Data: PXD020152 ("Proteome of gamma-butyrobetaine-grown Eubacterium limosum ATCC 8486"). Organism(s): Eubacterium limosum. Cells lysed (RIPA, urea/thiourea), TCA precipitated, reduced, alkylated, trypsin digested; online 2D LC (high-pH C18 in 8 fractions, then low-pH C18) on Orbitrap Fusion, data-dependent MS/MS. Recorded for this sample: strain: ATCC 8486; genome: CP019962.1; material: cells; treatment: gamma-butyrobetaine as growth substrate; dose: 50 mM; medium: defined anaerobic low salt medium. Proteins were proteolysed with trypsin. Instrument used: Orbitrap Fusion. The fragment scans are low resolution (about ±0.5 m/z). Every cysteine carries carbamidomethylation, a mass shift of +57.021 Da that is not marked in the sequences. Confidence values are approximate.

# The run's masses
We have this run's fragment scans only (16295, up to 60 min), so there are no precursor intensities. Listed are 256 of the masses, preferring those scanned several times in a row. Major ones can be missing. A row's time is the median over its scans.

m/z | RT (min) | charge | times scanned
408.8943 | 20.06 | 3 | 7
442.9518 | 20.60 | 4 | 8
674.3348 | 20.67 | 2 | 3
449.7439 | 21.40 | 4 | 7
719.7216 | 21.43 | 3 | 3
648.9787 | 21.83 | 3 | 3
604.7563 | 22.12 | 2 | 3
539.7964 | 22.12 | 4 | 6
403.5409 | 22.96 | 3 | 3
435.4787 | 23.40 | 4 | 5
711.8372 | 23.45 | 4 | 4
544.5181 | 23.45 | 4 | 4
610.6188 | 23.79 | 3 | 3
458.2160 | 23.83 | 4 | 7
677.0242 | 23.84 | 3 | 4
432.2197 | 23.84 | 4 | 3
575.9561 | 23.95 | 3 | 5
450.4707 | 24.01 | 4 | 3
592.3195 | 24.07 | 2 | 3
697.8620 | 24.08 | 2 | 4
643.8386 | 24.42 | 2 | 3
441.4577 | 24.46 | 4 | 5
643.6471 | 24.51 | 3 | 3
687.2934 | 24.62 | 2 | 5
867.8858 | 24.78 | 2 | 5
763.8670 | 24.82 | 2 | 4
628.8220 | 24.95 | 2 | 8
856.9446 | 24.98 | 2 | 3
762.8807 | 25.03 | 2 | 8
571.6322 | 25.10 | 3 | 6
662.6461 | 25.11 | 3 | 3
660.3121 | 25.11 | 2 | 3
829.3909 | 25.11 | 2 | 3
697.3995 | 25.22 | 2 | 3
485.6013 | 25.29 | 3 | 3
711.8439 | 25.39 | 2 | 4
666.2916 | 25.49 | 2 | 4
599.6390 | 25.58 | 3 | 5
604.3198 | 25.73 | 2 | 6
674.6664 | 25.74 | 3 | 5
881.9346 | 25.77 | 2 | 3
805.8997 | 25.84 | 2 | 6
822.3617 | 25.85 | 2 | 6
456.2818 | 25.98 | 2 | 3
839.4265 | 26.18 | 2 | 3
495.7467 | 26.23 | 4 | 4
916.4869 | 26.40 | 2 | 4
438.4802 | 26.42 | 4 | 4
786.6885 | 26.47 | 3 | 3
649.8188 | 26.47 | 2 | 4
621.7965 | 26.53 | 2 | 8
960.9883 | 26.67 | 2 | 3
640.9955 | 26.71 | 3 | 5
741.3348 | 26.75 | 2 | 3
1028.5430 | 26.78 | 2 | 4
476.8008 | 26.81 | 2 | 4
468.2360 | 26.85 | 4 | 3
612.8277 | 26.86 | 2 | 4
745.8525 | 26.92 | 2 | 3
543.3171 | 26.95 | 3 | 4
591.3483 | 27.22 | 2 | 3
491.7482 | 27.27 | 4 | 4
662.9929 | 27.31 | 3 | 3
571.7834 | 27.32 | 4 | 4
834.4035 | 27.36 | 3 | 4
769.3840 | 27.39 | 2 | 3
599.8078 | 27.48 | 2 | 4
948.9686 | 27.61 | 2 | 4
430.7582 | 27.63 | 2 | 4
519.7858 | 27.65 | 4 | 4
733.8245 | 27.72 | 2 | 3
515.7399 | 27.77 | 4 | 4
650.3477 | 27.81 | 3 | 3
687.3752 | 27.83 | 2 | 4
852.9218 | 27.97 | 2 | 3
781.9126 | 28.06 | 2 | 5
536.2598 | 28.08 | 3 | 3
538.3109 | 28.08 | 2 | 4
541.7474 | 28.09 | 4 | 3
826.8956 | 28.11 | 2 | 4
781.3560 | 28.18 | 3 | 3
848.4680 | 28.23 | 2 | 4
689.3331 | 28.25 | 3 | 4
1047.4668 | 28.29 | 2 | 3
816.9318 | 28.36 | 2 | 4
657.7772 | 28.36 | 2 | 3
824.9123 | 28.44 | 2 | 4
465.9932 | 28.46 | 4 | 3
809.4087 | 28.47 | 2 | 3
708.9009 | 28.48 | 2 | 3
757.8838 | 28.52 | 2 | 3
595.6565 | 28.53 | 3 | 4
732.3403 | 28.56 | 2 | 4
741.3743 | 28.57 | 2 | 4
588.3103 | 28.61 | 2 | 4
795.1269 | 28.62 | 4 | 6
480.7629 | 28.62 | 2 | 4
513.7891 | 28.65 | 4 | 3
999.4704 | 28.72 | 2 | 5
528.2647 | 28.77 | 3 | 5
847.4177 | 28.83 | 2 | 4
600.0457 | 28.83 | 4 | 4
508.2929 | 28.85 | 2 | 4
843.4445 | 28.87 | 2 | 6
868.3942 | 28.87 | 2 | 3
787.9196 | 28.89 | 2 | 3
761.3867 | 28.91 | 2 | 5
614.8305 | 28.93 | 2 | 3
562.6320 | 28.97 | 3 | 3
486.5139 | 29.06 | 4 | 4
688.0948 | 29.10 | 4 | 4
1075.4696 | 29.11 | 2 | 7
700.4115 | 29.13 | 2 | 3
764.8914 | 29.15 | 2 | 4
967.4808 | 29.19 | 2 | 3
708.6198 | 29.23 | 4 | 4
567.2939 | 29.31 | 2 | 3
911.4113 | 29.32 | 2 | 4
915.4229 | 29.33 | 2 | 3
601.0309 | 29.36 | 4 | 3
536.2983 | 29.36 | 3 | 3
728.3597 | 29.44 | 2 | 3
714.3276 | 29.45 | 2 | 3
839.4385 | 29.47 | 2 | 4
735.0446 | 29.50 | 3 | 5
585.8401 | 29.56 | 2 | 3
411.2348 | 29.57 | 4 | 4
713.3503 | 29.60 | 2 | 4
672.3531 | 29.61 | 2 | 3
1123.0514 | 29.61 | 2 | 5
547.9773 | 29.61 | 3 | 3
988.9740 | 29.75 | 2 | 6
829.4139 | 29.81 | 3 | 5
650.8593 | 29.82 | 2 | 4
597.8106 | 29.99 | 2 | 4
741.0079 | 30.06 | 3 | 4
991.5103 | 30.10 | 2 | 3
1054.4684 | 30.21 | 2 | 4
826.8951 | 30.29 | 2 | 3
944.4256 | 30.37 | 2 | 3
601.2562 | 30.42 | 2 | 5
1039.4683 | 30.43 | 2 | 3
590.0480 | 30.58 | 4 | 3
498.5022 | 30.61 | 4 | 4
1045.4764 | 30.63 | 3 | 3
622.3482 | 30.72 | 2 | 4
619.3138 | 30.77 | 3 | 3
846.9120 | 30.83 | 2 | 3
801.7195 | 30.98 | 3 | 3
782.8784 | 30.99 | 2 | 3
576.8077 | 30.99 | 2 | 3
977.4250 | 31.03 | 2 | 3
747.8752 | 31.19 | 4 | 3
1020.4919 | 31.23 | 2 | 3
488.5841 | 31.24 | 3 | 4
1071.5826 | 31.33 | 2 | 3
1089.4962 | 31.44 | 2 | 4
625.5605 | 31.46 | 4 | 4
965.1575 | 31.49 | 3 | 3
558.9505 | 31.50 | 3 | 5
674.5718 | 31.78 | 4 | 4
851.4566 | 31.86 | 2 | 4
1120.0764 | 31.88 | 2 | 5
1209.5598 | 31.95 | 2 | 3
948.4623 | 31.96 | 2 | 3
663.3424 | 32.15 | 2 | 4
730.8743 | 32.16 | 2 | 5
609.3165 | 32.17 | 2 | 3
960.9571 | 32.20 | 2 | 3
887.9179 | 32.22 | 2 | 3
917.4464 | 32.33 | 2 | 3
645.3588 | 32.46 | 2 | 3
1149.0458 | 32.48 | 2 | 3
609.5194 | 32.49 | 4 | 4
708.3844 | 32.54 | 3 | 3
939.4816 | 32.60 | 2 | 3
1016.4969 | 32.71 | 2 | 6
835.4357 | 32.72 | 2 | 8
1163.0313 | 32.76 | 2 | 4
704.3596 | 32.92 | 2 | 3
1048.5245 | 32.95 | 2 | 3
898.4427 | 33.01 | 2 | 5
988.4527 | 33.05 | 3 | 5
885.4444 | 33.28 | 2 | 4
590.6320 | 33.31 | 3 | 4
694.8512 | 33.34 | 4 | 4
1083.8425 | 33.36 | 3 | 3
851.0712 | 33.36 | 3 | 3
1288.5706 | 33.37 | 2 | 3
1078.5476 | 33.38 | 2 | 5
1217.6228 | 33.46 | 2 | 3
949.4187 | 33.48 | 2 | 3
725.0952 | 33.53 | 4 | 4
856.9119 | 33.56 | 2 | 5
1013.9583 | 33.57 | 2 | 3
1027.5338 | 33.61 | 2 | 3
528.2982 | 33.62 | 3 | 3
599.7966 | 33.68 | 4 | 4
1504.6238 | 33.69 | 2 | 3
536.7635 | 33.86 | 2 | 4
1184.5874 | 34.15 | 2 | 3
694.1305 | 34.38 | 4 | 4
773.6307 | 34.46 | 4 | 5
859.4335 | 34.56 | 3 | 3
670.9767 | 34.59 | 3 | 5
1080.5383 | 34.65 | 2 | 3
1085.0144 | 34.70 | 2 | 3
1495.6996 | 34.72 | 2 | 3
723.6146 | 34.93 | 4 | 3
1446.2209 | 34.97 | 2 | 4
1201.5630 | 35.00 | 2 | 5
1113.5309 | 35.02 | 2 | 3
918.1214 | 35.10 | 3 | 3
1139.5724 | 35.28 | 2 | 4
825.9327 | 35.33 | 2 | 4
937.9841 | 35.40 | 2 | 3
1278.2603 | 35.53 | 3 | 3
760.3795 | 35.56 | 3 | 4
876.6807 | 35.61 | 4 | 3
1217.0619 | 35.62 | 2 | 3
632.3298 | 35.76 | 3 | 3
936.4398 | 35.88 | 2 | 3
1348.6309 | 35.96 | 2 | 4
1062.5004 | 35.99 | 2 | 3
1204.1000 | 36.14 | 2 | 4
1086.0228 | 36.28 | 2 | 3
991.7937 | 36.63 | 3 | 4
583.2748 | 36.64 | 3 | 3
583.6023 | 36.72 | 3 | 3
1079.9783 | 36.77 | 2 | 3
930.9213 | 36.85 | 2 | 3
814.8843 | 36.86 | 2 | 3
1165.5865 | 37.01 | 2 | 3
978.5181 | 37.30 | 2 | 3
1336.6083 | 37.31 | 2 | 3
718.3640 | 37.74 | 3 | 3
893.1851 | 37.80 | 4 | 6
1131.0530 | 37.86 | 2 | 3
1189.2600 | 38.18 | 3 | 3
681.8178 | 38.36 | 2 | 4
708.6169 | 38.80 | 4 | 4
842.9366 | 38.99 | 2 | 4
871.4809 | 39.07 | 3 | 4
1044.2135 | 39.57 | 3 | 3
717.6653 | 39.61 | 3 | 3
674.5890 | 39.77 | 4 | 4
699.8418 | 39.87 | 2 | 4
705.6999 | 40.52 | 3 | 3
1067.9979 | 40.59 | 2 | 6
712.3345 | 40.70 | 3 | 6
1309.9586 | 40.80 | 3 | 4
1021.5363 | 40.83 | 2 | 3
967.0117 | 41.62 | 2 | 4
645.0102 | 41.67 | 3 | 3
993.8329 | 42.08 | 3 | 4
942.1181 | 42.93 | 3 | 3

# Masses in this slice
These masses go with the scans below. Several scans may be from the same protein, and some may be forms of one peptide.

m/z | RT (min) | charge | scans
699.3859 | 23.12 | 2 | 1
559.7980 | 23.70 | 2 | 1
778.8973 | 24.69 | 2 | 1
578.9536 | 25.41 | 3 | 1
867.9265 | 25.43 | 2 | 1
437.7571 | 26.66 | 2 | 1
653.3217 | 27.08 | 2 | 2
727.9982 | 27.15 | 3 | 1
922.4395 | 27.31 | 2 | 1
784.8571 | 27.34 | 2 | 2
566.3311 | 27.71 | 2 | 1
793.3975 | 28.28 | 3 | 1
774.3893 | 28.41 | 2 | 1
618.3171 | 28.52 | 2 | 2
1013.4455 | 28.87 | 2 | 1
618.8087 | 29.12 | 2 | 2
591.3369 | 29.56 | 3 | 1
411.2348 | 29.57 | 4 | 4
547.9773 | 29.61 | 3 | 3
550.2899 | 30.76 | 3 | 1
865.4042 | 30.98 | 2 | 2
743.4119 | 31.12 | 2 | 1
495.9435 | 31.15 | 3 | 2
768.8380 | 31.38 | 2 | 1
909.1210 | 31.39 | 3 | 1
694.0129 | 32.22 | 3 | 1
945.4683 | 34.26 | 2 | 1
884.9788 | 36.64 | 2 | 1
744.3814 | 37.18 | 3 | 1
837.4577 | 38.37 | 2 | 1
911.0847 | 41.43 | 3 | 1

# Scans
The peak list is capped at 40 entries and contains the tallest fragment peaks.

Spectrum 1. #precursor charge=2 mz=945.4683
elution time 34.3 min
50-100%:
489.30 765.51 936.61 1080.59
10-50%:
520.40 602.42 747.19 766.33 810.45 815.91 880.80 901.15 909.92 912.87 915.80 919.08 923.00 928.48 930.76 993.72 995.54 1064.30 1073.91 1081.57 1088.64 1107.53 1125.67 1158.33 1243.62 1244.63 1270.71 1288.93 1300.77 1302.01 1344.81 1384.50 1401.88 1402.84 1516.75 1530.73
Fragment assignments:
y5	602.42
y6	765.51
y8	993.72
y9	1080.59
y10	1243.62
y11	1300.77
y13	1516.75
b7	810.45
b10	1125.67
b11	1288.93
b13	1530.73
b10-H2O	1107.53
b11-H2O	1270.71
y4 or b4	489.30
y12 or b12	1401.88
parent-H2O++	936.61
y6 M+1	766.33
y9 M+1	1081.57
Sequence: FLLDTGYSDIYIENAR, secure, 99%
Source protein: MBL fold metallo-hydrolase (B2M23_17565, A0AAC9QX49)

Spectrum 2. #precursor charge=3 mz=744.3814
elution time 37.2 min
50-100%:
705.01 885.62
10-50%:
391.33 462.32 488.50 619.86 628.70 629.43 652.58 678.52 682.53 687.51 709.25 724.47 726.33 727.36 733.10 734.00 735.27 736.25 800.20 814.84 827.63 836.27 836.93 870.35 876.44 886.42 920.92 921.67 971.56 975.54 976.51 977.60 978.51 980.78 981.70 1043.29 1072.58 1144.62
Fragment assignments:
y3	391.33
y4	462.32
y8	876.44
y9	975.54
y9++	488.50
y18++	980.78
b10	1072.58
b12++	628.70
b13++	678.52
b16++	836.27
b17++	885.62
b18++	920.92
b19++	977.60
b20++	1043.29
b12-H2O++	619.86
y9 M+1	976.51
Sequence: AVTPEMAKDEALVDEAVALMK, secure, 99%
Source protein: Phosphoglycolate phosphatase (B2M23_00965, A0AAC9QQU0)

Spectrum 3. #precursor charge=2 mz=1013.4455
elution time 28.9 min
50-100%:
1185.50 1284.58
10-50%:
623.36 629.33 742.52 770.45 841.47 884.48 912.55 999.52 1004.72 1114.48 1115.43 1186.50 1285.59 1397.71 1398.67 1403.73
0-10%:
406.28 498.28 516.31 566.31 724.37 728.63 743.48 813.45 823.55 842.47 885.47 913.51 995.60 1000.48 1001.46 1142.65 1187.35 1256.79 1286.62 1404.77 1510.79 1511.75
Fragment assignments:
y4	406.28
y5	566.31
y6	623.36
y7	770.45
y8	884.48
y9	999.52
y10	1114.48
y11	1185.50
y12	1284.58
y13	1397.71
y14	1510.79
b5	516.31
b6	629.33
b7	742.52
b8	841.47
b9	912.55
b11	1142.65
b12	1256.79
b13	1403.73
b5-H2O	498.28
b7-H2O	724.37
b8-H2O	823.55
parent-H2O++	1004.72
b7 M+1	743.48
b8 M+1	842.47
y8 M+1	885.47
b9 M+1	913.51
y9 M+1	1000.48
y10 M+1	1115.43
y11 M+1	1186.50
y12 M+1	1285.59
y13 M+1	1398.67
b13 M+1	1404.77
y14 M+1	1511.75
Sequence: VEDGDIIVADDNFGCGSSR, secure, 99%
Source protein: 3-isopropylmalate dehydratase small subunit (leuD, A0AAC9QXT5)

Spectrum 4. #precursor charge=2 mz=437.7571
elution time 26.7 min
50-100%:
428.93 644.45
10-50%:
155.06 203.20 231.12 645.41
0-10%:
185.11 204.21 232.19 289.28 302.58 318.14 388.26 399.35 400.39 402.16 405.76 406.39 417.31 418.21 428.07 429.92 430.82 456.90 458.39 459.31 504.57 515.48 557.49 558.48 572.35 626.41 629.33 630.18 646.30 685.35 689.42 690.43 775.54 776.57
Fragment assignments:
y4	458.39
y5	557.49
y6	644.45
y7	775.54
b2	231.12
b3	318.14
b4	417.31
y6-H2O	626.41
b4-H2O	399.35
a2	203.20
parent-H2O++	428.93
y6 M+1	645.41
y7 M+1	776.57
Sequence: VMSVPTLK, favoured, 75%; alternatively something else, outside chance, 25%
Source protein: Thioredoxin (B2M23_07655, A0AAC9QTS5), if the peptide is right

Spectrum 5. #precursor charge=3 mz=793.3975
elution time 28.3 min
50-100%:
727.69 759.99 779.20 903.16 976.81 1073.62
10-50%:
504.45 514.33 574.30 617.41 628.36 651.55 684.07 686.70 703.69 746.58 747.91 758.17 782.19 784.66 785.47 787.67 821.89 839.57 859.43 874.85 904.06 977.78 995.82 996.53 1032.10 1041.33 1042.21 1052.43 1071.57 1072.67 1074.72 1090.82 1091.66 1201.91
Fragment assignments:
y4	504.45
y5	617.41
y6	746.58
y7	859.43
y16++	874.85
y17++	903.16
y18++	976.81
y18+++	651.55
y19++	1041.33
y20++	1090.82
y20+++	727.69
y21+++	759.99
b5	574.30
b14++	703.69
b19++	995.82
y19-H2O++	1032.10
parent-H2O+++	787.67
Sequence: TPVEFGAGHVEGSHNLELDTLR, secure, 99%
Source protein: Pyridine nucleotide-disulfide oxidoreductase (B2M23_01280, A0AAC9QRD9)

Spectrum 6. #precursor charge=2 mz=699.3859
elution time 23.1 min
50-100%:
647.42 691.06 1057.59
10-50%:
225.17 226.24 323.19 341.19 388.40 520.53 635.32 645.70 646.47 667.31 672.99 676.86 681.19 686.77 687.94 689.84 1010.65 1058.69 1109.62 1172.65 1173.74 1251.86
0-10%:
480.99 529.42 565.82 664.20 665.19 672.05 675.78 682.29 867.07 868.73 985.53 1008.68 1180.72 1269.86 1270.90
Fragment assignments:
y4	388.40
y9++	480.99
y10	1057.59
y10++	529.42
y11	1172.65
y12	1269.86
y12++	635.32
b2	226.24
b3	341.19
b6	667.31
b9	1010.65
b10	1109.62
b11	1180.72
y10-H2O++	520.53
b3-H2O	323.19
y10 M+1	1058.69
y11 M+1	1173.74
y12 M+1	1270.90
Sequence: KPDPTQTLEVAAK, secure, 99%
Source protein: Phosphoglycolate phosphatase (B2M23_00965, A0AAC9QQU0)

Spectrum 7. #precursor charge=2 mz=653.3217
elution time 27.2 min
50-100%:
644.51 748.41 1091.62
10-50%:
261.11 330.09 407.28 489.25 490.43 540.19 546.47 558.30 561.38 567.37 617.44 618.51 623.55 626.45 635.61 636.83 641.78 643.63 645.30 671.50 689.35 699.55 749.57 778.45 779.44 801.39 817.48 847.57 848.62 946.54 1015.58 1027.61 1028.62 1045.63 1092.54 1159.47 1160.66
Fragment assignments:
y2	261.11
y4	489.25
y5	617.44
y6	748.41
y7	847.57
y9	1091.62
y9++	546.47
b5	558.30
b6	689.35
b7	817.48
b8	946.54
b9	1045.63
b10	1159.47
b9-H2O	1027.61
parent-H2O++	644.51
y5 M+1	618.51
y6 M+1	749.57
b9-H2O M+1	1028.62
y9 M+1	1092.54
Sequence: TIDEVMQEVNK, secure, 99%
Source protein: UPF0297 protein B2M23_07730 (B2M23_07730, A0A0U3E6S1)

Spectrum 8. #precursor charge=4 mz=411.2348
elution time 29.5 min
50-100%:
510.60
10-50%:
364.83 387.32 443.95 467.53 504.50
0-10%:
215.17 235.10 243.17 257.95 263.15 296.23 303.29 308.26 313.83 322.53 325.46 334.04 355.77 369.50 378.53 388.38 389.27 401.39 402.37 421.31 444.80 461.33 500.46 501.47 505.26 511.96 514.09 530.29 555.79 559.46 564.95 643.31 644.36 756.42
Fragment assignments:
y3	402.37
y6++	387.32
y7++	443.95
y8++	500.46
y11+++	467.53
y12+++	510.60
b2	243.17
b5	643.31
y12-H2O+++	504.50
a2	215.17
Sequence: IERDELLEELVKR, secure, 99%
Source protein: UPF0297 protein B2M23_07730 (B2M23_07730, A0A0U3E6S1)

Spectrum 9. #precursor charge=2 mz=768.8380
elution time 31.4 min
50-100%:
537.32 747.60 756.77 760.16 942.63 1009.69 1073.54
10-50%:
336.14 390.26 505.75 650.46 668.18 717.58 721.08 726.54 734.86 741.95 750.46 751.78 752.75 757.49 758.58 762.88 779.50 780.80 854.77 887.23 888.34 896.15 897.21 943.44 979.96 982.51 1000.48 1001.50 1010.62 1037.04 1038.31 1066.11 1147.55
Fragment assignments:
y3	390.26
y4	537.32
y5	650.46
y6	779.50
y7	942.63
y8	1073.54
b3	336.14
b8	1000.48
b9	1147.55
b8-H2O	982.51
parent-H2O++	760.16
y7 M+1	943.44
Sequence: YGDQMYEIFNEK, secure, 99%
Source protein: Phosphoglycolate phosphatase (B2M23_00965, A0AAC9QQU0)

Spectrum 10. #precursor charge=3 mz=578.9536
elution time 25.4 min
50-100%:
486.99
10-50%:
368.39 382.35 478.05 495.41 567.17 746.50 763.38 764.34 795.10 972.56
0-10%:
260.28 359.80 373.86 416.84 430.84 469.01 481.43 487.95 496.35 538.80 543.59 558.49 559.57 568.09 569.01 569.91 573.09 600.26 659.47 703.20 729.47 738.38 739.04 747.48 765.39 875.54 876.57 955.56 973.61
Fragment assignments:
y2	260.28
y5	558.49
y6	659.47
y7	746.50
y8	875.54
y9	972.56
y9++	486.99
b6	600.26
b7	763.38
b7++	382.35
b8++	430.84
b9++	495.41
b10++	538.80
b14++	738.38
b15++	795.10
y9-NH3	955.56
y9-H2O++	478.05
y7 M+1	747.48
b7 M+1	764.34
y8 M+1	876.57
y9 M+1	973.61
Sequence: GNHAGYYPESTNIALK, secure, 99%
Source protein: Pyridine nucleotide-disulfide oxidoreductase (B2M23_01280, A0AAC9QRD9)

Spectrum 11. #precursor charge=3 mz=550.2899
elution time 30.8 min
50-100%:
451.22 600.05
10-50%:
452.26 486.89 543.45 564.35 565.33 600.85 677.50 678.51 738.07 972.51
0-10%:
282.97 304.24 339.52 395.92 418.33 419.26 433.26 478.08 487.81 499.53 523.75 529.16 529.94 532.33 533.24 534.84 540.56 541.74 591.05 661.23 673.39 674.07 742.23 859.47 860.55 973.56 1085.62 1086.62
Fragment assignments:
y2	304.24
y3	451.22
y4	564.35
y4++	282.97
y5	677.50
y5++	339.52
y6++	395.92
b7	859.47
b8	972.51
b8++	486.89
b9	1085.62
b9++	543.45
b10++	600.05
b11++	673.39
y3-H2O	433.26
b10-H2O++	591.05
b12++ or y12-H2O++	738.07
y3 M+1	452.26
y4 M+1	565.33
b7 M+1	860.55
b8 M+1	973.56
b9 M+1	1086.62
Sequence: RLSEEDEIILFER, secure, 99%
Source protein: Pyridine nucleotide-disulfide oxidoreductase (B2M23_01280, A0AAC9QRD9)

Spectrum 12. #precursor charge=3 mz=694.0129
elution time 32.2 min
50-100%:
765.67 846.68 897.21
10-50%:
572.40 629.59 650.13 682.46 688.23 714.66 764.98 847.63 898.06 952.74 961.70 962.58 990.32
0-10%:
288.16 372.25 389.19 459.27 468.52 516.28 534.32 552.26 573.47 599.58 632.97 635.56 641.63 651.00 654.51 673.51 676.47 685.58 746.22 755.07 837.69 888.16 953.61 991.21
Fragment assignments:
y4	372.25
y5	459.27
y6	572.40
y7	685.58
y9++	468.52
y11++	599.58
y12++	650.13
y13++	714.66
y14++	764.98
y15++	846.68
y16++	897.21
y17++	961.70
y18++	990.32
b3	288.16
b4	389.19
b5	552.26
b13++	755.07
y17-H2O++	952.74
b5-H2O	534.32
b11-H2O++	632.97
parent-H2O+++	688.23
Sequence: TGETYTETFDHLILSPGAK, secure, 99%
Source protein: Pyridine nucleotide-disulfide oxidoreductase (B2M23_01280, A0AAC9QRD9)

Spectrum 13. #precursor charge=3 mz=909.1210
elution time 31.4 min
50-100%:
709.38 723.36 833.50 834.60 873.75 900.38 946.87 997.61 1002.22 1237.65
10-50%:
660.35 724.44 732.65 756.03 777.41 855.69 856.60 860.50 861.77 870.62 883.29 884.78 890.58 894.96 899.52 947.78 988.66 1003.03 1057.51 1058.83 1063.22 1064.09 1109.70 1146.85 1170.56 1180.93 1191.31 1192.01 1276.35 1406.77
Fragment assignments:
y6	732.65
y7	833.50
y9	1109.70
y11++	660.35
y17++	1002.22
y18++	1058.83
y20++	1180.93
b6	723.36
b12	1406.77
b15++	890.58
b17++	997.61
b20++	1191.31
b22++	1276.35
y8 or b16++	946.87
b6 M+1	724.44
y7 M+1	834.60
Sequence: DHIDEIPVDKDEPLYITCQVGLR, secure, 99%
Source protein: Pyridine nucleotide-disulfide oxidoreductase (B2M23_01280, A0AAC9QRD9)

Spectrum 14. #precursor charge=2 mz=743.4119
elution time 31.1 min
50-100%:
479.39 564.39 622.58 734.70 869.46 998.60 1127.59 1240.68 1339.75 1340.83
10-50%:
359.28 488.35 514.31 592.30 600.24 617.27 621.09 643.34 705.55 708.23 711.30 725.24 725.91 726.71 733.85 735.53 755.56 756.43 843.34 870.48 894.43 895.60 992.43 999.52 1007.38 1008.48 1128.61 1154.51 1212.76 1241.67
Fragment assignments:
y3	359.28
y4	488.35
y5	617.27
y10++	622.58
b4	514.31
b5	643.34
b6	756.43
b7	869.46
b8	998.60
b9	1127.59
b9++	564.39
b10	1240.68
b10++	621.09
b11	1339.75
parent-H2O++	734.70
b7 M+1	870.48
b8 M+1	999.52
b9 M+1	1128.61
b10 M+1	1241.67
b11 M+1	1340.83
Sequence: IERDELLEELVK, secure, 99%
Source protein: UPF0297 protein B2M23_07730 (B2M23_07730, A0A0U3E6S1)

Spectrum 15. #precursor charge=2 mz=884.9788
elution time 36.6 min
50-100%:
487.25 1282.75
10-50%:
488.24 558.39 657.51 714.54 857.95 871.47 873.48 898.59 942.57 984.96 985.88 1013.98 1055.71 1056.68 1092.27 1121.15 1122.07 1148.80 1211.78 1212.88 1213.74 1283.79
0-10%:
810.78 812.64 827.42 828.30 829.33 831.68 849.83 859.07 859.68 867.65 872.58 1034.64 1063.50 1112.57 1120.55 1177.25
Fragment assignments:
y4	487.25
y5	558.39
y6	657.51
y7	714.54
y8	827.42
y9	898.59
b8	871.47
b9	942.57
b10	1055.71
b11	1112.57
b12	1211.78
b13	1282.75
y4 M+1	488.24
b8 M+1	872.58
b10 M+1	1056.68
b12 M+1	1212.88
b13 M+1	1283.79
Sequence: LDADMVILAIGVAPENK, probable, 90%
Source protein: Pyridine nucleotide-disulfide oxidoreductase (B2M23_01280, A0AAC9QRD9)

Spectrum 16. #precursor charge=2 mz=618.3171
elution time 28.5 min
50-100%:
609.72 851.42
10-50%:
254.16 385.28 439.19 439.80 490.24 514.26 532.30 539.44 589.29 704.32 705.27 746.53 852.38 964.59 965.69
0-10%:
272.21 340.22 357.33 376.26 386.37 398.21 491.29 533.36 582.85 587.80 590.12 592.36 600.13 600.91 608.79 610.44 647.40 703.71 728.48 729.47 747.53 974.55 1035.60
Fragment assignments:
y3	376.26
y4	490.24
y5	589.29
y6	704.32
y7	851.42
y8	964.59
y9++	539.44
b3	272.21
b4	385.28
b5	532.30
b6	647.40
b7	746.53
b9	974.55
b3-H2O	254.16
b5-H2O	514.26
b7-H2O	728.48
a4	357.33
parent-H2O++	609.72
b4 M+1	386.37
y4 M+1	491.29
b5 M+1	533.36
y5 M+1	590.12
y6 M+1	705.27
b7 M+1	747.53
y7 M+1	852.38
y8 M+1	965.69
Sequence: GTILFDVNNDK, secure, 99%
Source protein: UPF0297 protein B2M23_07730 (B2M23_07730, A0A0U3E6S1)

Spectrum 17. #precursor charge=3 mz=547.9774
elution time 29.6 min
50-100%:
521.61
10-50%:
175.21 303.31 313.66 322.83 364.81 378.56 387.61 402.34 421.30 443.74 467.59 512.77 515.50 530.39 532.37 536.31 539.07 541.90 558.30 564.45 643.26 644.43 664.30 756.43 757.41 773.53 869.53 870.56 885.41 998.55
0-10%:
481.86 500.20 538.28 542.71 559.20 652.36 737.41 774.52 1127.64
Same neutral mass as scan 8, in a different charge state and at about the same time. The peaks in common include that scan's b5, y3, y6++, y7++ and y11+++.
Fragment assignments:
y1	175.21
y2	303.31
y3	402.34
y4	515.50
y5	644.43
y6	773.53
y6++	387.61
y7++	443.74
y11+++	467.59
b5	643.26
b6	756.43
b7	869.53
b8	998.55
b9	1127.64
b9++	564.45
b8++ or y8++	500.20
parent-H2O+++	541.90
b6 M+1	757.41
y6 M+1	774.52
Sequence: IERDELLEELVKR, secure, 99%
Source protein: UPF0297 protein B2M23_07730 (B2M23_07730, A0A0U3E6S1)

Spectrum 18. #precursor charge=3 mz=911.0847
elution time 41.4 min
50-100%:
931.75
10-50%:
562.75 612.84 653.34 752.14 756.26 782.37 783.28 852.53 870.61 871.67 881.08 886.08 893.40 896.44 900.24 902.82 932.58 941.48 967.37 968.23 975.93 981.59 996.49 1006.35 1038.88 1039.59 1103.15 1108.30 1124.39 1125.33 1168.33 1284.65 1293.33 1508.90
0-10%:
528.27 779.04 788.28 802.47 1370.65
Fragment assignments:
y4	653.34
y5	782.37
y7	996.49
y8	1124.39
y8++	562.75
y10	1370.65
y12++	788.28
y15++	931.75
y17++	1038.88
b5	528.27
b8	870.61
b9	941.48
b14	1508.90
b18++	975.93
b22++	1293.33
y12-H2O++	779.04
b8-H2O	852.53
y5 M+1	783.28
b8 M+1	871.67
Sequence: EGELVQTIATDFGFVQDVECWCK, secure, 99%
Source protein: Pyridine nucleotide-disulfide oxidoreductase (B2M23_01280, A0AAC9QRD9)

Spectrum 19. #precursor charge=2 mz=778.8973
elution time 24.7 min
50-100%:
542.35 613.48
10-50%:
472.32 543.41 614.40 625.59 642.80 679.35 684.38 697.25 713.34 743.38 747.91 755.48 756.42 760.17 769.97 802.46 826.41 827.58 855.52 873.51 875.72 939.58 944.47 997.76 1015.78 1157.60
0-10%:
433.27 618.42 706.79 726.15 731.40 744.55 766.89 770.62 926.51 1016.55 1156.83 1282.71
Fragment assignments:
y5	542.35
y6	613.48
y7	684.38
y8	755.48
y9	826.41
y10	939.58
y12	1156.83
b8	618.42
b9	731.40
b10	802.46
b11	873.51
b12	944.47
b13	1015.78
b16	1282.71
b9-H2O	713.34
b11-H2O	855.52
b12-H2O	926.51
parent-H2O++	769.97
y5 M+1	543.41
y6 M+1	614.40
y8 M+1	756.42
Sequence: GGGASACGLAAAAPAVQK, secure, 99%
Source protein: Pyridine nucleotide-disulfide oxidoreductase (B2M23_01280, A0AAC9QRD9)

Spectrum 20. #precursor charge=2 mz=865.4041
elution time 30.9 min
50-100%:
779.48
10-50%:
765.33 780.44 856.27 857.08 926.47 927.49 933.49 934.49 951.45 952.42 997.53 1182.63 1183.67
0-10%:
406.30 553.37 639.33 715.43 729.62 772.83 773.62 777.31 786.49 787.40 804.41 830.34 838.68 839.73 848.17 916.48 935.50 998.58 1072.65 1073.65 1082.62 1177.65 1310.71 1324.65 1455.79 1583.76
Fragment assignments:
y3	406.30
y4	553.37
y6	779.48
y7	926.47
y8	997.53
y10	1182.63
y11	1310.71
y12++	729.62
y13++	772.83
b8	804.41
b9	951.45
b11	1177.65
b12	1324.65
b13	1455.79
b14	1583.76
b7-H2O	715.43
b8-H2O	786.49
b8-NH3	787.40
b9-H2O	933.49
b9-NH3	934.49
parent-H2O++	856.27
y6 M+1	780.44
y7 M+1	927.49
b9-NH3 M+1	935.50
b9 M+1	952.42
y8 M+1	998.58
y10 M+1	1183.67
Sequence: GQSFQGQAFPEFMQK, secure, 99%
Source protein: 3-isopropylmalate dehydratase small subunit (leuD, A0AAC9QXT5)

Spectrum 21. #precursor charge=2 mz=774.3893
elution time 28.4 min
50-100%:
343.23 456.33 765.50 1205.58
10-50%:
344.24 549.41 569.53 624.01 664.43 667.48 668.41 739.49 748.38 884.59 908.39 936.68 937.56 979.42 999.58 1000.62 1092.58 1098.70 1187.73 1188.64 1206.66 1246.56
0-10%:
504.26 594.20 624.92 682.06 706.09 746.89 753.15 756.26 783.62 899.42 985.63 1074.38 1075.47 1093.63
Fragment assignments:
y3	343.23
y4	456.33
y5	569.53
y6	668.41
y7	783.62
y8	884.59
y9	999.58
y10	1098.70
b5	549.41
b9	979.42
b10	1092.58
b11	1205.58
b7-NH3	748.38
b11-H2O	1187.73
b6 or y12++	664.43
parent-H2O++	765.50
y9 M+1	1000.62
b10 M+1	1093.63
b11 M+1	1206.66
Sequence: YGNN(deam)VDTDVIIPAR, uncertain, 50%; alternatively YGN(deam)NVDTDVIIPAR, uncertain, 45%
The site of the modification is ambiguous.
Source protein: 3-isopropylmalate dehydratase small subunit (leuD, A0AAC9QXT5)

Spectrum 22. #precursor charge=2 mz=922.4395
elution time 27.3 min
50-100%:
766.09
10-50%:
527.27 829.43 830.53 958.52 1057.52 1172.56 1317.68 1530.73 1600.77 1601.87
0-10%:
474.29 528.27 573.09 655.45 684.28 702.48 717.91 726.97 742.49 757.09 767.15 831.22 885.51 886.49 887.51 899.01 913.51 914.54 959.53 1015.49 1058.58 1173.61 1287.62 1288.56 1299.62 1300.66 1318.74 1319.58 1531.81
Fragment assignments:
y5	527.27
y7	742.49
y8	829.43
y9	958.52
y10	1057.52
y11	1172.56
y12	1319.58
y14	1530.73
y14++	766.09
y15++	830.53
b8	886.49
b9	1015.49
b12	1317.68
b15	1600.77
b12-H2O	1299.62
parent-H2O++	913.51
y5 M+1	528.27
b8 M+1	887.51
y9 M+1	959.53
y10 M+1	1058.58
y11 M+1	1173.61
b12 M+1	1318.74
y14 M+1	1531.81
b15 M+1	1601.87
Sequence: LAEPNFDVESSQPGEPK, secure, 99%
Source protein: Pyridine nucleotide-disulfide oxidoreductase (B2M23_01280, A0AAC9QRD9)

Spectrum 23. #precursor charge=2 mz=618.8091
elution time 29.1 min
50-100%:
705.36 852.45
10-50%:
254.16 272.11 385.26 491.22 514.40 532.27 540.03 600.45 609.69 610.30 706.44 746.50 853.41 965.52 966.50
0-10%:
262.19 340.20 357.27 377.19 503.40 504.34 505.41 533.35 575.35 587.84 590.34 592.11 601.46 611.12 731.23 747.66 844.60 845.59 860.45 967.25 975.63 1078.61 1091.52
Relative to scan 16, this peptide measures about 0.98 Da heavier. Shared peaks include scan 16's b3, b4, b5 and b7.
Fragment assignments:
y2	262.19
y3	377.19
y4	491.22
y6	705.36
y7	852.45
y8	965.52
y9	1078.61
y9++	540.03
b3	272.11
b4	385.26
b5	532.27
b7	746.50
b8	860.45
b9	975.63
b3-H2O	254.16
b5-H2O	514.40
a4	357.27
parent-H2O++	609.69
b5 M+1	533.35
y6 M+1	706.44
b7 M+1	747.66
y7 M+1	853.41
y8 M+1	966.50
Sequence: GTILFDVNN(deam)DK, probable, 95%
Source protein: UPF0297 protein B2M23_07730 (B2M23_07730, A0A0U3E6S1)

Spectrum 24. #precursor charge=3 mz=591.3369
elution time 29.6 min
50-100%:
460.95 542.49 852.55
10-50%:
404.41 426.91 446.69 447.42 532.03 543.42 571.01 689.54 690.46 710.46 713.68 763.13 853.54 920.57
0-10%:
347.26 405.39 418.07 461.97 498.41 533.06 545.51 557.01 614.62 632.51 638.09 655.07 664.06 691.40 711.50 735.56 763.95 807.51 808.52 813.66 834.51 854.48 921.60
Fragment assignments:
y3	347.26
y5	545.51
y6	632.51
y7	689.54
y8	852.55
y8++	426.91
y10++	532.03
y12++	638.09
b4	498.41
b6	710.46
b7	807.51
b7++	404.41
b8	920.57
b8++	460.95
b9++	542.49
b10++	571.01
b12++	664.06
b13++	713.68
b14++	763.13
b15++	813.66
y8-H2O	834.51
b12-H2O++	655.07
y7 M+1	690.46
b6 M+1	711.50
y8 M+1	853.54
b8 M+1	921.60
Sequence: REVLPDPIYGSVVVTK, secure, 99%
Source protein: Small ribosomal subunit protein uS7 (rpsG, A0AAC9QSQ9)

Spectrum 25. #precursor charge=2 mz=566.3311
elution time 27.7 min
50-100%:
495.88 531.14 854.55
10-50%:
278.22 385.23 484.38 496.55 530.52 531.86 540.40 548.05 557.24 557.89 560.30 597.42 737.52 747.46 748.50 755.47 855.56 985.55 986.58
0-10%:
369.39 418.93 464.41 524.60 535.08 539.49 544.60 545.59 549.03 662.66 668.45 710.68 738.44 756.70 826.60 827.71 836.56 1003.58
Fragment assignments:
y2	278.22
y4	464.41
y7	747.46
b3	385.23
b4	484.38
b5	597.42
b6	668.45
b7	755.47
b8	854.55
b9	985.55
b7-H2O	737.52
b8-H2O	836.56
b8-H2O++	418.93
a8	826.60
parent-H2O++	557.24
b8 M+1	855.56
b9 M+1	986.58
Sequence: RIDVIASVMK, secure, 99%
Source protein: Pyridine nucleotide-disulfide oxidoreductase (B2M23_01280, A0AAC9QRD9)

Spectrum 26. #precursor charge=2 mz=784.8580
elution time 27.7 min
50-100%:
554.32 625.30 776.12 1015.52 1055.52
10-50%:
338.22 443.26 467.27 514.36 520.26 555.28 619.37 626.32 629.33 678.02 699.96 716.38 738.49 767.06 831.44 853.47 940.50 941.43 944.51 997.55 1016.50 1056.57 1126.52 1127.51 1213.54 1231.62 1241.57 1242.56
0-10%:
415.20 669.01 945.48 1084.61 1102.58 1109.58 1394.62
Fragment assignments:
y2	338.22
y3	467.27
y4	554.32
y5	625.30
y6	738.49
y7	853.47
y8	940.50
y9	1055.52
y10	1126.52
y11	1241.57
y12++	678.02
b4	443.26
b5	514.36
b6	629.33
b7	716.38
b8	831.44
b9	944.51
b10	1015.52
b11	1102.58
b12	1231.62
b13	1394.62
y10-NH3	1109.58
y12-H2O++	669.01
b10-H2O	997.55
b11-H2O	1084.61
b12-H2O	1213.54
a4	415.20
parent-H2O++	776.12
y4 M+1	555.28
y5 M+1	626.32
y8 M+1	941.43
b9 M+1	945.48
b10 M+1	1016.50
y9 M+1	1056.57
y10 M+1	1127.51
y11 M+1	1242.56
Sequence: VDIDADSDLASEYR, secure, 99%
Source protein: Thioredoxin (B2M23_07655, A0AAC9QTS5)

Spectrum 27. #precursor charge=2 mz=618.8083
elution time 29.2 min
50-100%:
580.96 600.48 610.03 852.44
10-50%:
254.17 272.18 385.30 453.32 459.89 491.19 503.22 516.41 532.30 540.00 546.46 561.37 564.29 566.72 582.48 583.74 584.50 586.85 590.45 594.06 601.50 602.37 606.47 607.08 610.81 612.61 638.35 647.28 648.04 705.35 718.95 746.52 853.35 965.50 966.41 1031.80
The same precursor as scan 23 and at about the same time. A modification may sit on another residue here, which would move the fragments between the two sites. The peaks in common include scan 23's b4, b5, b7, y4, y6, y7, y8 and y9++.
Fragment assignments:
y4	491.19
y6	705.35
y7	852.44
y8	965.50
y9++	540.00
b3	272.18
b4	385.30
b5	532.30
b6	647.28
b7	746.52
b3-H2O	254.17
y5 or y10++	590.45
parent-H2O++	610.03
y7 M+1	853.35
y8 M+1	966.41
Sequence: GTILFDVN(deam)NDK, uncertain, 55%; alternatively GTILFDVNN(deam)DK, uncertain, 40%
The site of the modification is ambiguous.
Source protein: UPF0297 protein B2M23_07730 (B2M23_07730, A0A0U3E6S1)

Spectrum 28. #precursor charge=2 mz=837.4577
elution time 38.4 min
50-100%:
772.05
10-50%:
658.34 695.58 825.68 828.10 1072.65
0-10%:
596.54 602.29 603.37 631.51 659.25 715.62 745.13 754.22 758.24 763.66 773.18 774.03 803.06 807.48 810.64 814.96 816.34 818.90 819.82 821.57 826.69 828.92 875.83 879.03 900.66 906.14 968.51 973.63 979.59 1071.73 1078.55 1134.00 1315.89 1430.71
Fragment assignments:
y5	602.29
y8	979.59
y9	1078.55
b7	596.54
b8	695.58
b9	810.64
b10	973.63
b11	1072.65
b13	1315.89
y15-H2O++ or b15++	772.05
parent-H2O++	828.10
Sequence: LIAAGGLVN(deam)YVNENLI, probable, 90%
Source protein: 3-isopropylmalate dehydratase small subunit (leuD, A0AAC9QXT5)

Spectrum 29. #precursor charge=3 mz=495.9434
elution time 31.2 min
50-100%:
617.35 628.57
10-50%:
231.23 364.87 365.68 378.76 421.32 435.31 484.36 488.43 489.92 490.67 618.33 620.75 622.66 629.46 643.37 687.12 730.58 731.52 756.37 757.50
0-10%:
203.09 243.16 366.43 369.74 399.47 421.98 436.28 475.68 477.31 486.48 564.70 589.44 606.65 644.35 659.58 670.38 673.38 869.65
Same neutral mass as scan 14, at another charge and at about the same time. Recurring here: that scan's b5, b6, b7, b10++, y4, y5 and y10++.
Fragment assignments:
y4	488.43
y5	617.35
y6	730.58
y10++	622.66
y11++	687.12
b2	243.16
b3	399.47
b5	643.37
b6	756.37
b6++	378.76
b7	869.65
b7++	435.31
b10++	620.75
b11++	670.38
b6-H2O++	369.74
y5 M+1	618.33
b5 M+1	644.35
y6 M+1	731.52
b6 M+1	757.50
Sequence: IERDELLEELVK, secure, 99%
Source protein: UPF0297 protein B2M23_07730 (B2M23_07730, A0A0U3E6S1)

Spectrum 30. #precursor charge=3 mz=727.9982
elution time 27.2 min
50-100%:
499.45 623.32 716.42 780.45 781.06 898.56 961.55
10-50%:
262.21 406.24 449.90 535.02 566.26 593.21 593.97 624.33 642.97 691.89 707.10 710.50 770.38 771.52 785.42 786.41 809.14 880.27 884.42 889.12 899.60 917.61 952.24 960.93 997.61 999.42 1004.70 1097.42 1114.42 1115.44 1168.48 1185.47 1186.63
Against scan 3, the neutral mass is about 156.10 Da heavier. Recurring here: scan 3's y4, y5, y6, y7, y8, y9, y10 and y11. Shifted by that mass: scan 3's b6 to 785.42 (b7 here), b7 to 898.56 (b8 here), b8 to 997.61 (b9 here).
Fragment assignments:
y2	262.21
y4	406.24
y5	566.26
y6	623.32
y7	770.38
y8	884.42
y9	999.42
y10	1114.42
y11	1185.47
y11++	593.21
y12++	642.97
b7	785.42
b8	898.56
b8++	449.90
b9	997.61
b9++	499.45
b10++	535.02
b13++	707.10
b14++	780.45
b15++	809.14
b16++	889.12
b17++	917.61
b18++	960.93
y10-NH3	1097.42
y11-NH3	1168.48
b19++ or y19-H2O++	1004.70
y6 M+1	624.33
b7 M+1	786.41
y10 M+1	1115.44
y11 M+1	1186.63
Sequence: RVEDGDIIVADDNFGCGSSR, secure, 99%
Source protein: 3-isopropylmalate dehydratase small subunit (leuD, A0AAC9QXT5)

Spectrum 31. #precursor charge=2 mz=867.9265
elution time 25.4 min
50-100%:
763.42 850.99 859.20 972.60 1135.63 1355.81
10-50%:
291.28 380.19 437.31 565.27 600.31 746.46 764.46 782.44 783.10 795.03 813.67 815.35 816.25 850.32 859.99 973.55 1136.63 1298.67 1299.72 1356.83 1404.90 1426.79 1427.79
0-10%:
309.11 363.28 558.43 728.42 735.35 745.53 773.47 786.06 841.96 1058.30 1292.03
Same neutral mass as scan 10, at another charge and at about the same time. The peaks in common include scan 10's b6, b7, b15++, y5, y7 and y9.
Fragment assignments:
y5	558.43
y7	746.46
y9	972.60
y10	1135.63
y11	1298.67
y12	1355.81
y13	1426.79
y14++	782.44
b3	309.11
b4	380.19
b5	437.31
b6	600.31
b7	763.42
b15++	795.03
y7-H2O	728.42
y14-H2O++	773.47
b3-H2O	291.28
b4-NH3	363.28
b10-H2O	1058.30
b15-H2O++	786.06
a7	735.35
parent-H2O++	859.20
b7 M+1	764.46
y9 M+1	973.55
y10 M+1	1136.63
y12 M+1	1356.83
y13 M+1	1427.79
Sequence: GNHAGYYPESTNIALK, secure, 99%
Source protein: Pyridine nucleotide-disulfide oxidoreductase (B2M23_01280, A0AAC9QRD9)

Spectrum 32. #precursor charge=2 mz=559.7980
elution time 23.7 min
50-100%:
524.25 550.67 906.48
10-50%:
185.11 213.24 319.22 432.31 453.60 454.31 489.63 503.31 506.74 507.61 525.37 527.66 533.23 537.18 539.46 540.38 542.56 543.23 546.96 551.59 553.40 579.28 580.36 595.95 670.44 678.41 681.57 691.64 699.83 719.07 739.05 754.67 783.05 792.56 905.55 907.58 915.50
Fragment assignments:
y3	319.22
y4	432.31
y5	579.28
y6	678.41
y7	792.56
y8	906.48
y9++	503.31
b2	213.24
b5	540.38
b8	915.50
b6-NH3	670.44
parent-H2O++	550.67
y5 M+1	580.36
y8 M+1	907.58
Sequence: LVNNVM(ox)LDGK, secure, 99%
Source protein: Small ribosomal subunit protein uS7 (rpsG, A0AAC9QSQ9)

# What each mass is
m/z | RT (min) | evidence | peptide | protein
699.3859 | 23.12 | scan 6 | KPDPTQTLEVAAK | Phosphoglycolate phosphatase (A0AAC9QQU0)
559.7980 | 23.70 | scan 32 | LVNNVM(ox)LDGK | rpsG
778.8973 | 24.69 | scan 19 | GGGASACGLAAAAPAVQK | Pyridine nucleotide-disulfide oxidoreductase (A0AAC9QRD9)
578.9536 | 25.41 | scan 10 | GNHAGYYPESTNIALK | Pyridine nucleotide-disulfide oxidoreductase (A0AAC9QRD9)
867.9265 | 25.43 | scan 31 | GNHAGYYPESTNIALK | Pyridine nucleotide-disulfide oxidoreductase (A0AAC9QRD9)
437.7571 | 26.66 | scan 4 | VMSVPTLK (uncertain) | Thioredoxin (A0AAC9QTS5), if the peptide is right
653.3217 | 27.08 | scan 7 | TIDEVMQEVNK | UPF0297 protein B2M23_07730 (A0A0U3E6S1)
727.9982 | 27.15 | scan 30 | RVEDGDIIVADDNFGCGSSR | leuD
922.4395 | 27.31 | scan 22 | LAEPNFDVESSQPGEPK | Pyridine nucleotide-disulfide oxidoreductase (A0AAC9QRD9)
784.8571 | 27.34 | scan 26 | VDIDADSDLASEYR | Thioredoxin (A0AAC9QTS5)
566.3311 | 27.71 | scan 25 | RIDVIASVMK | Pyridine nucleotide-disulfide oxidoreductase (A0AAC9QRD9)
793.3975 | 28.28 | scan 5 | TPVEFGAGHVEGSHNLELDTLR | Pyridine nucleotide-disulfide oxidoreductase (A0AAC9QRD9)
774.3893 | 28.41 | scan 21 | YGNN(deam)VDTDVIIPAR (site uncertain) | leuD
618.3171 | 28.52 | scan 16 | GTILFDVNNDK | UPF0297 protein B2M23_07730 (A0A0U3E6S1)
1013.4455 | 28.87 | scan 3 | VEDGDIIVADDNFGCGSSR | leuD
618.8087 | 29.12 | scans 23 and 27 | GTILFDVNN(deam)DK | UPF0297 protein B2M23_07730 (A0A0U3E6S1)
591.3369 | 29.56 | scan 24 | REVLPDPIYGSVVVTK | rpsG
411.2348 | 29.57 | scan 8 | IERDELLEELVKR | UPF0297 protein B2M23_07730 (A0A0U3E6S1)
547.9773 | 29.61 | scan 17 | IERDELLEELVKR | UPF0297 protein B2M23_07730 (A0A0U3E6S1)
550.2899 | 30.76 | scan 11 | RLSEEDEIILFER | Pyridine nucleotide-disulfide oxidoreductase (A0AAC9QRD9)
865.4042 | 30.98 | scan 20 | GQSFQGQAFPEFMQK | leuD
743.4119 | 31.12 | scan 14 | IERDELLEELVK | UPF0297 protein B2M23_07730 (A0A0U3E6S1)
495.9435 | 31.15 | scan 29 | IERDELLEELVK | UPF0297 protein B2M23_07730 (A0A0U3E6S1)
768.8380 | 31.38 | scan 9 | YGDQMYEIFNEK | Phosphoglycolate phosphatase (A0AAC9QQU0)
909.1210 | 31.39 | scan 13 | DHIDEIPVDKDEPLYITCQVGLR | Pyridine nucleotide-disulfide oxidoreductase (A0AAC9QRD9)
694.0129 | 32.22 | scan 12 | TGETYTETFDHLILSPGAK | Pyridine nucleotide-disulfide oxidoreductase (A0AAC9QRD9)
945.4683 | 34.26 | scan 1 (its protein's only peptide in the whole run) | FLLDTGYSDIYIENAR | MBL fold metallo-hydrolase (A0AAC9QX49) (rests on one peptide)
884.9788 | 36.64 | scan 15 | LDADMVILAIGVAPENK | Pyridine nucleotide-disulfide oxidoreductase (A0AAC9QRD9)
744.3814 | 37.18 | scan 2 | AVTPEMAKDEALVDEAVALMK | Phosphoglycolate phosphatase (A0AAC9QQU0)
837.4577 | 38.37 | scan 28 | LIAAGGLVN(deam)YVNENLI | leuD
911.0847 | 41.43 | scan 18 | EGELVQTIATDFGFVQDVECWCK | Pyridine nucleotide-disulfide oxidoreductase (A0AAC9QRD9)

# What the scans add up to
- Scans 2, 6 and 9: 3 peptides of Phosphoglycolate phosphatase (B2M23_00965, A0AAC9QQU0). These scans cover residues 66-86, 154-166 and 228-239 of its 248 residues.
- Scans 3, 20, 21, 28 and 30: 5 peptides of 3-isopropylmalate dehydratase small subunit (leuD, A0AAC9QXT5). These scans cover residues 10-23, 48-67 and 133-163 of its 163 residues.
- Scans 5, 10, 11, 12, 13, 15, 18, 19, 22, 25 and 31: 10 peptides of Pyridine nucleotide-disulfide oxidoreductase (B2M23_01280, A0AAC9QRD9). These scans cover residues 22-34, 98-116, 234-250, 370-385, 409-418, 482-526, 559-575, 613-635 and 658-675 of its 829 residues.
- Scans 7, 8, 14, 16, 17, 23, 27 and 29: 4 peptides of UPF0297 protein B2M23_07730 (B2M23_07730, A0A0U3E6S1). These scans cover residues 10-20, 23-33 and 71-83 of its 90 residues.
- Scans 24 and 32: 2 peptides of Small ribosomal subunit protein uS7 (rpsG, A0AAC9QSQ9). These scans cover residues 10-35 of its 156 residues.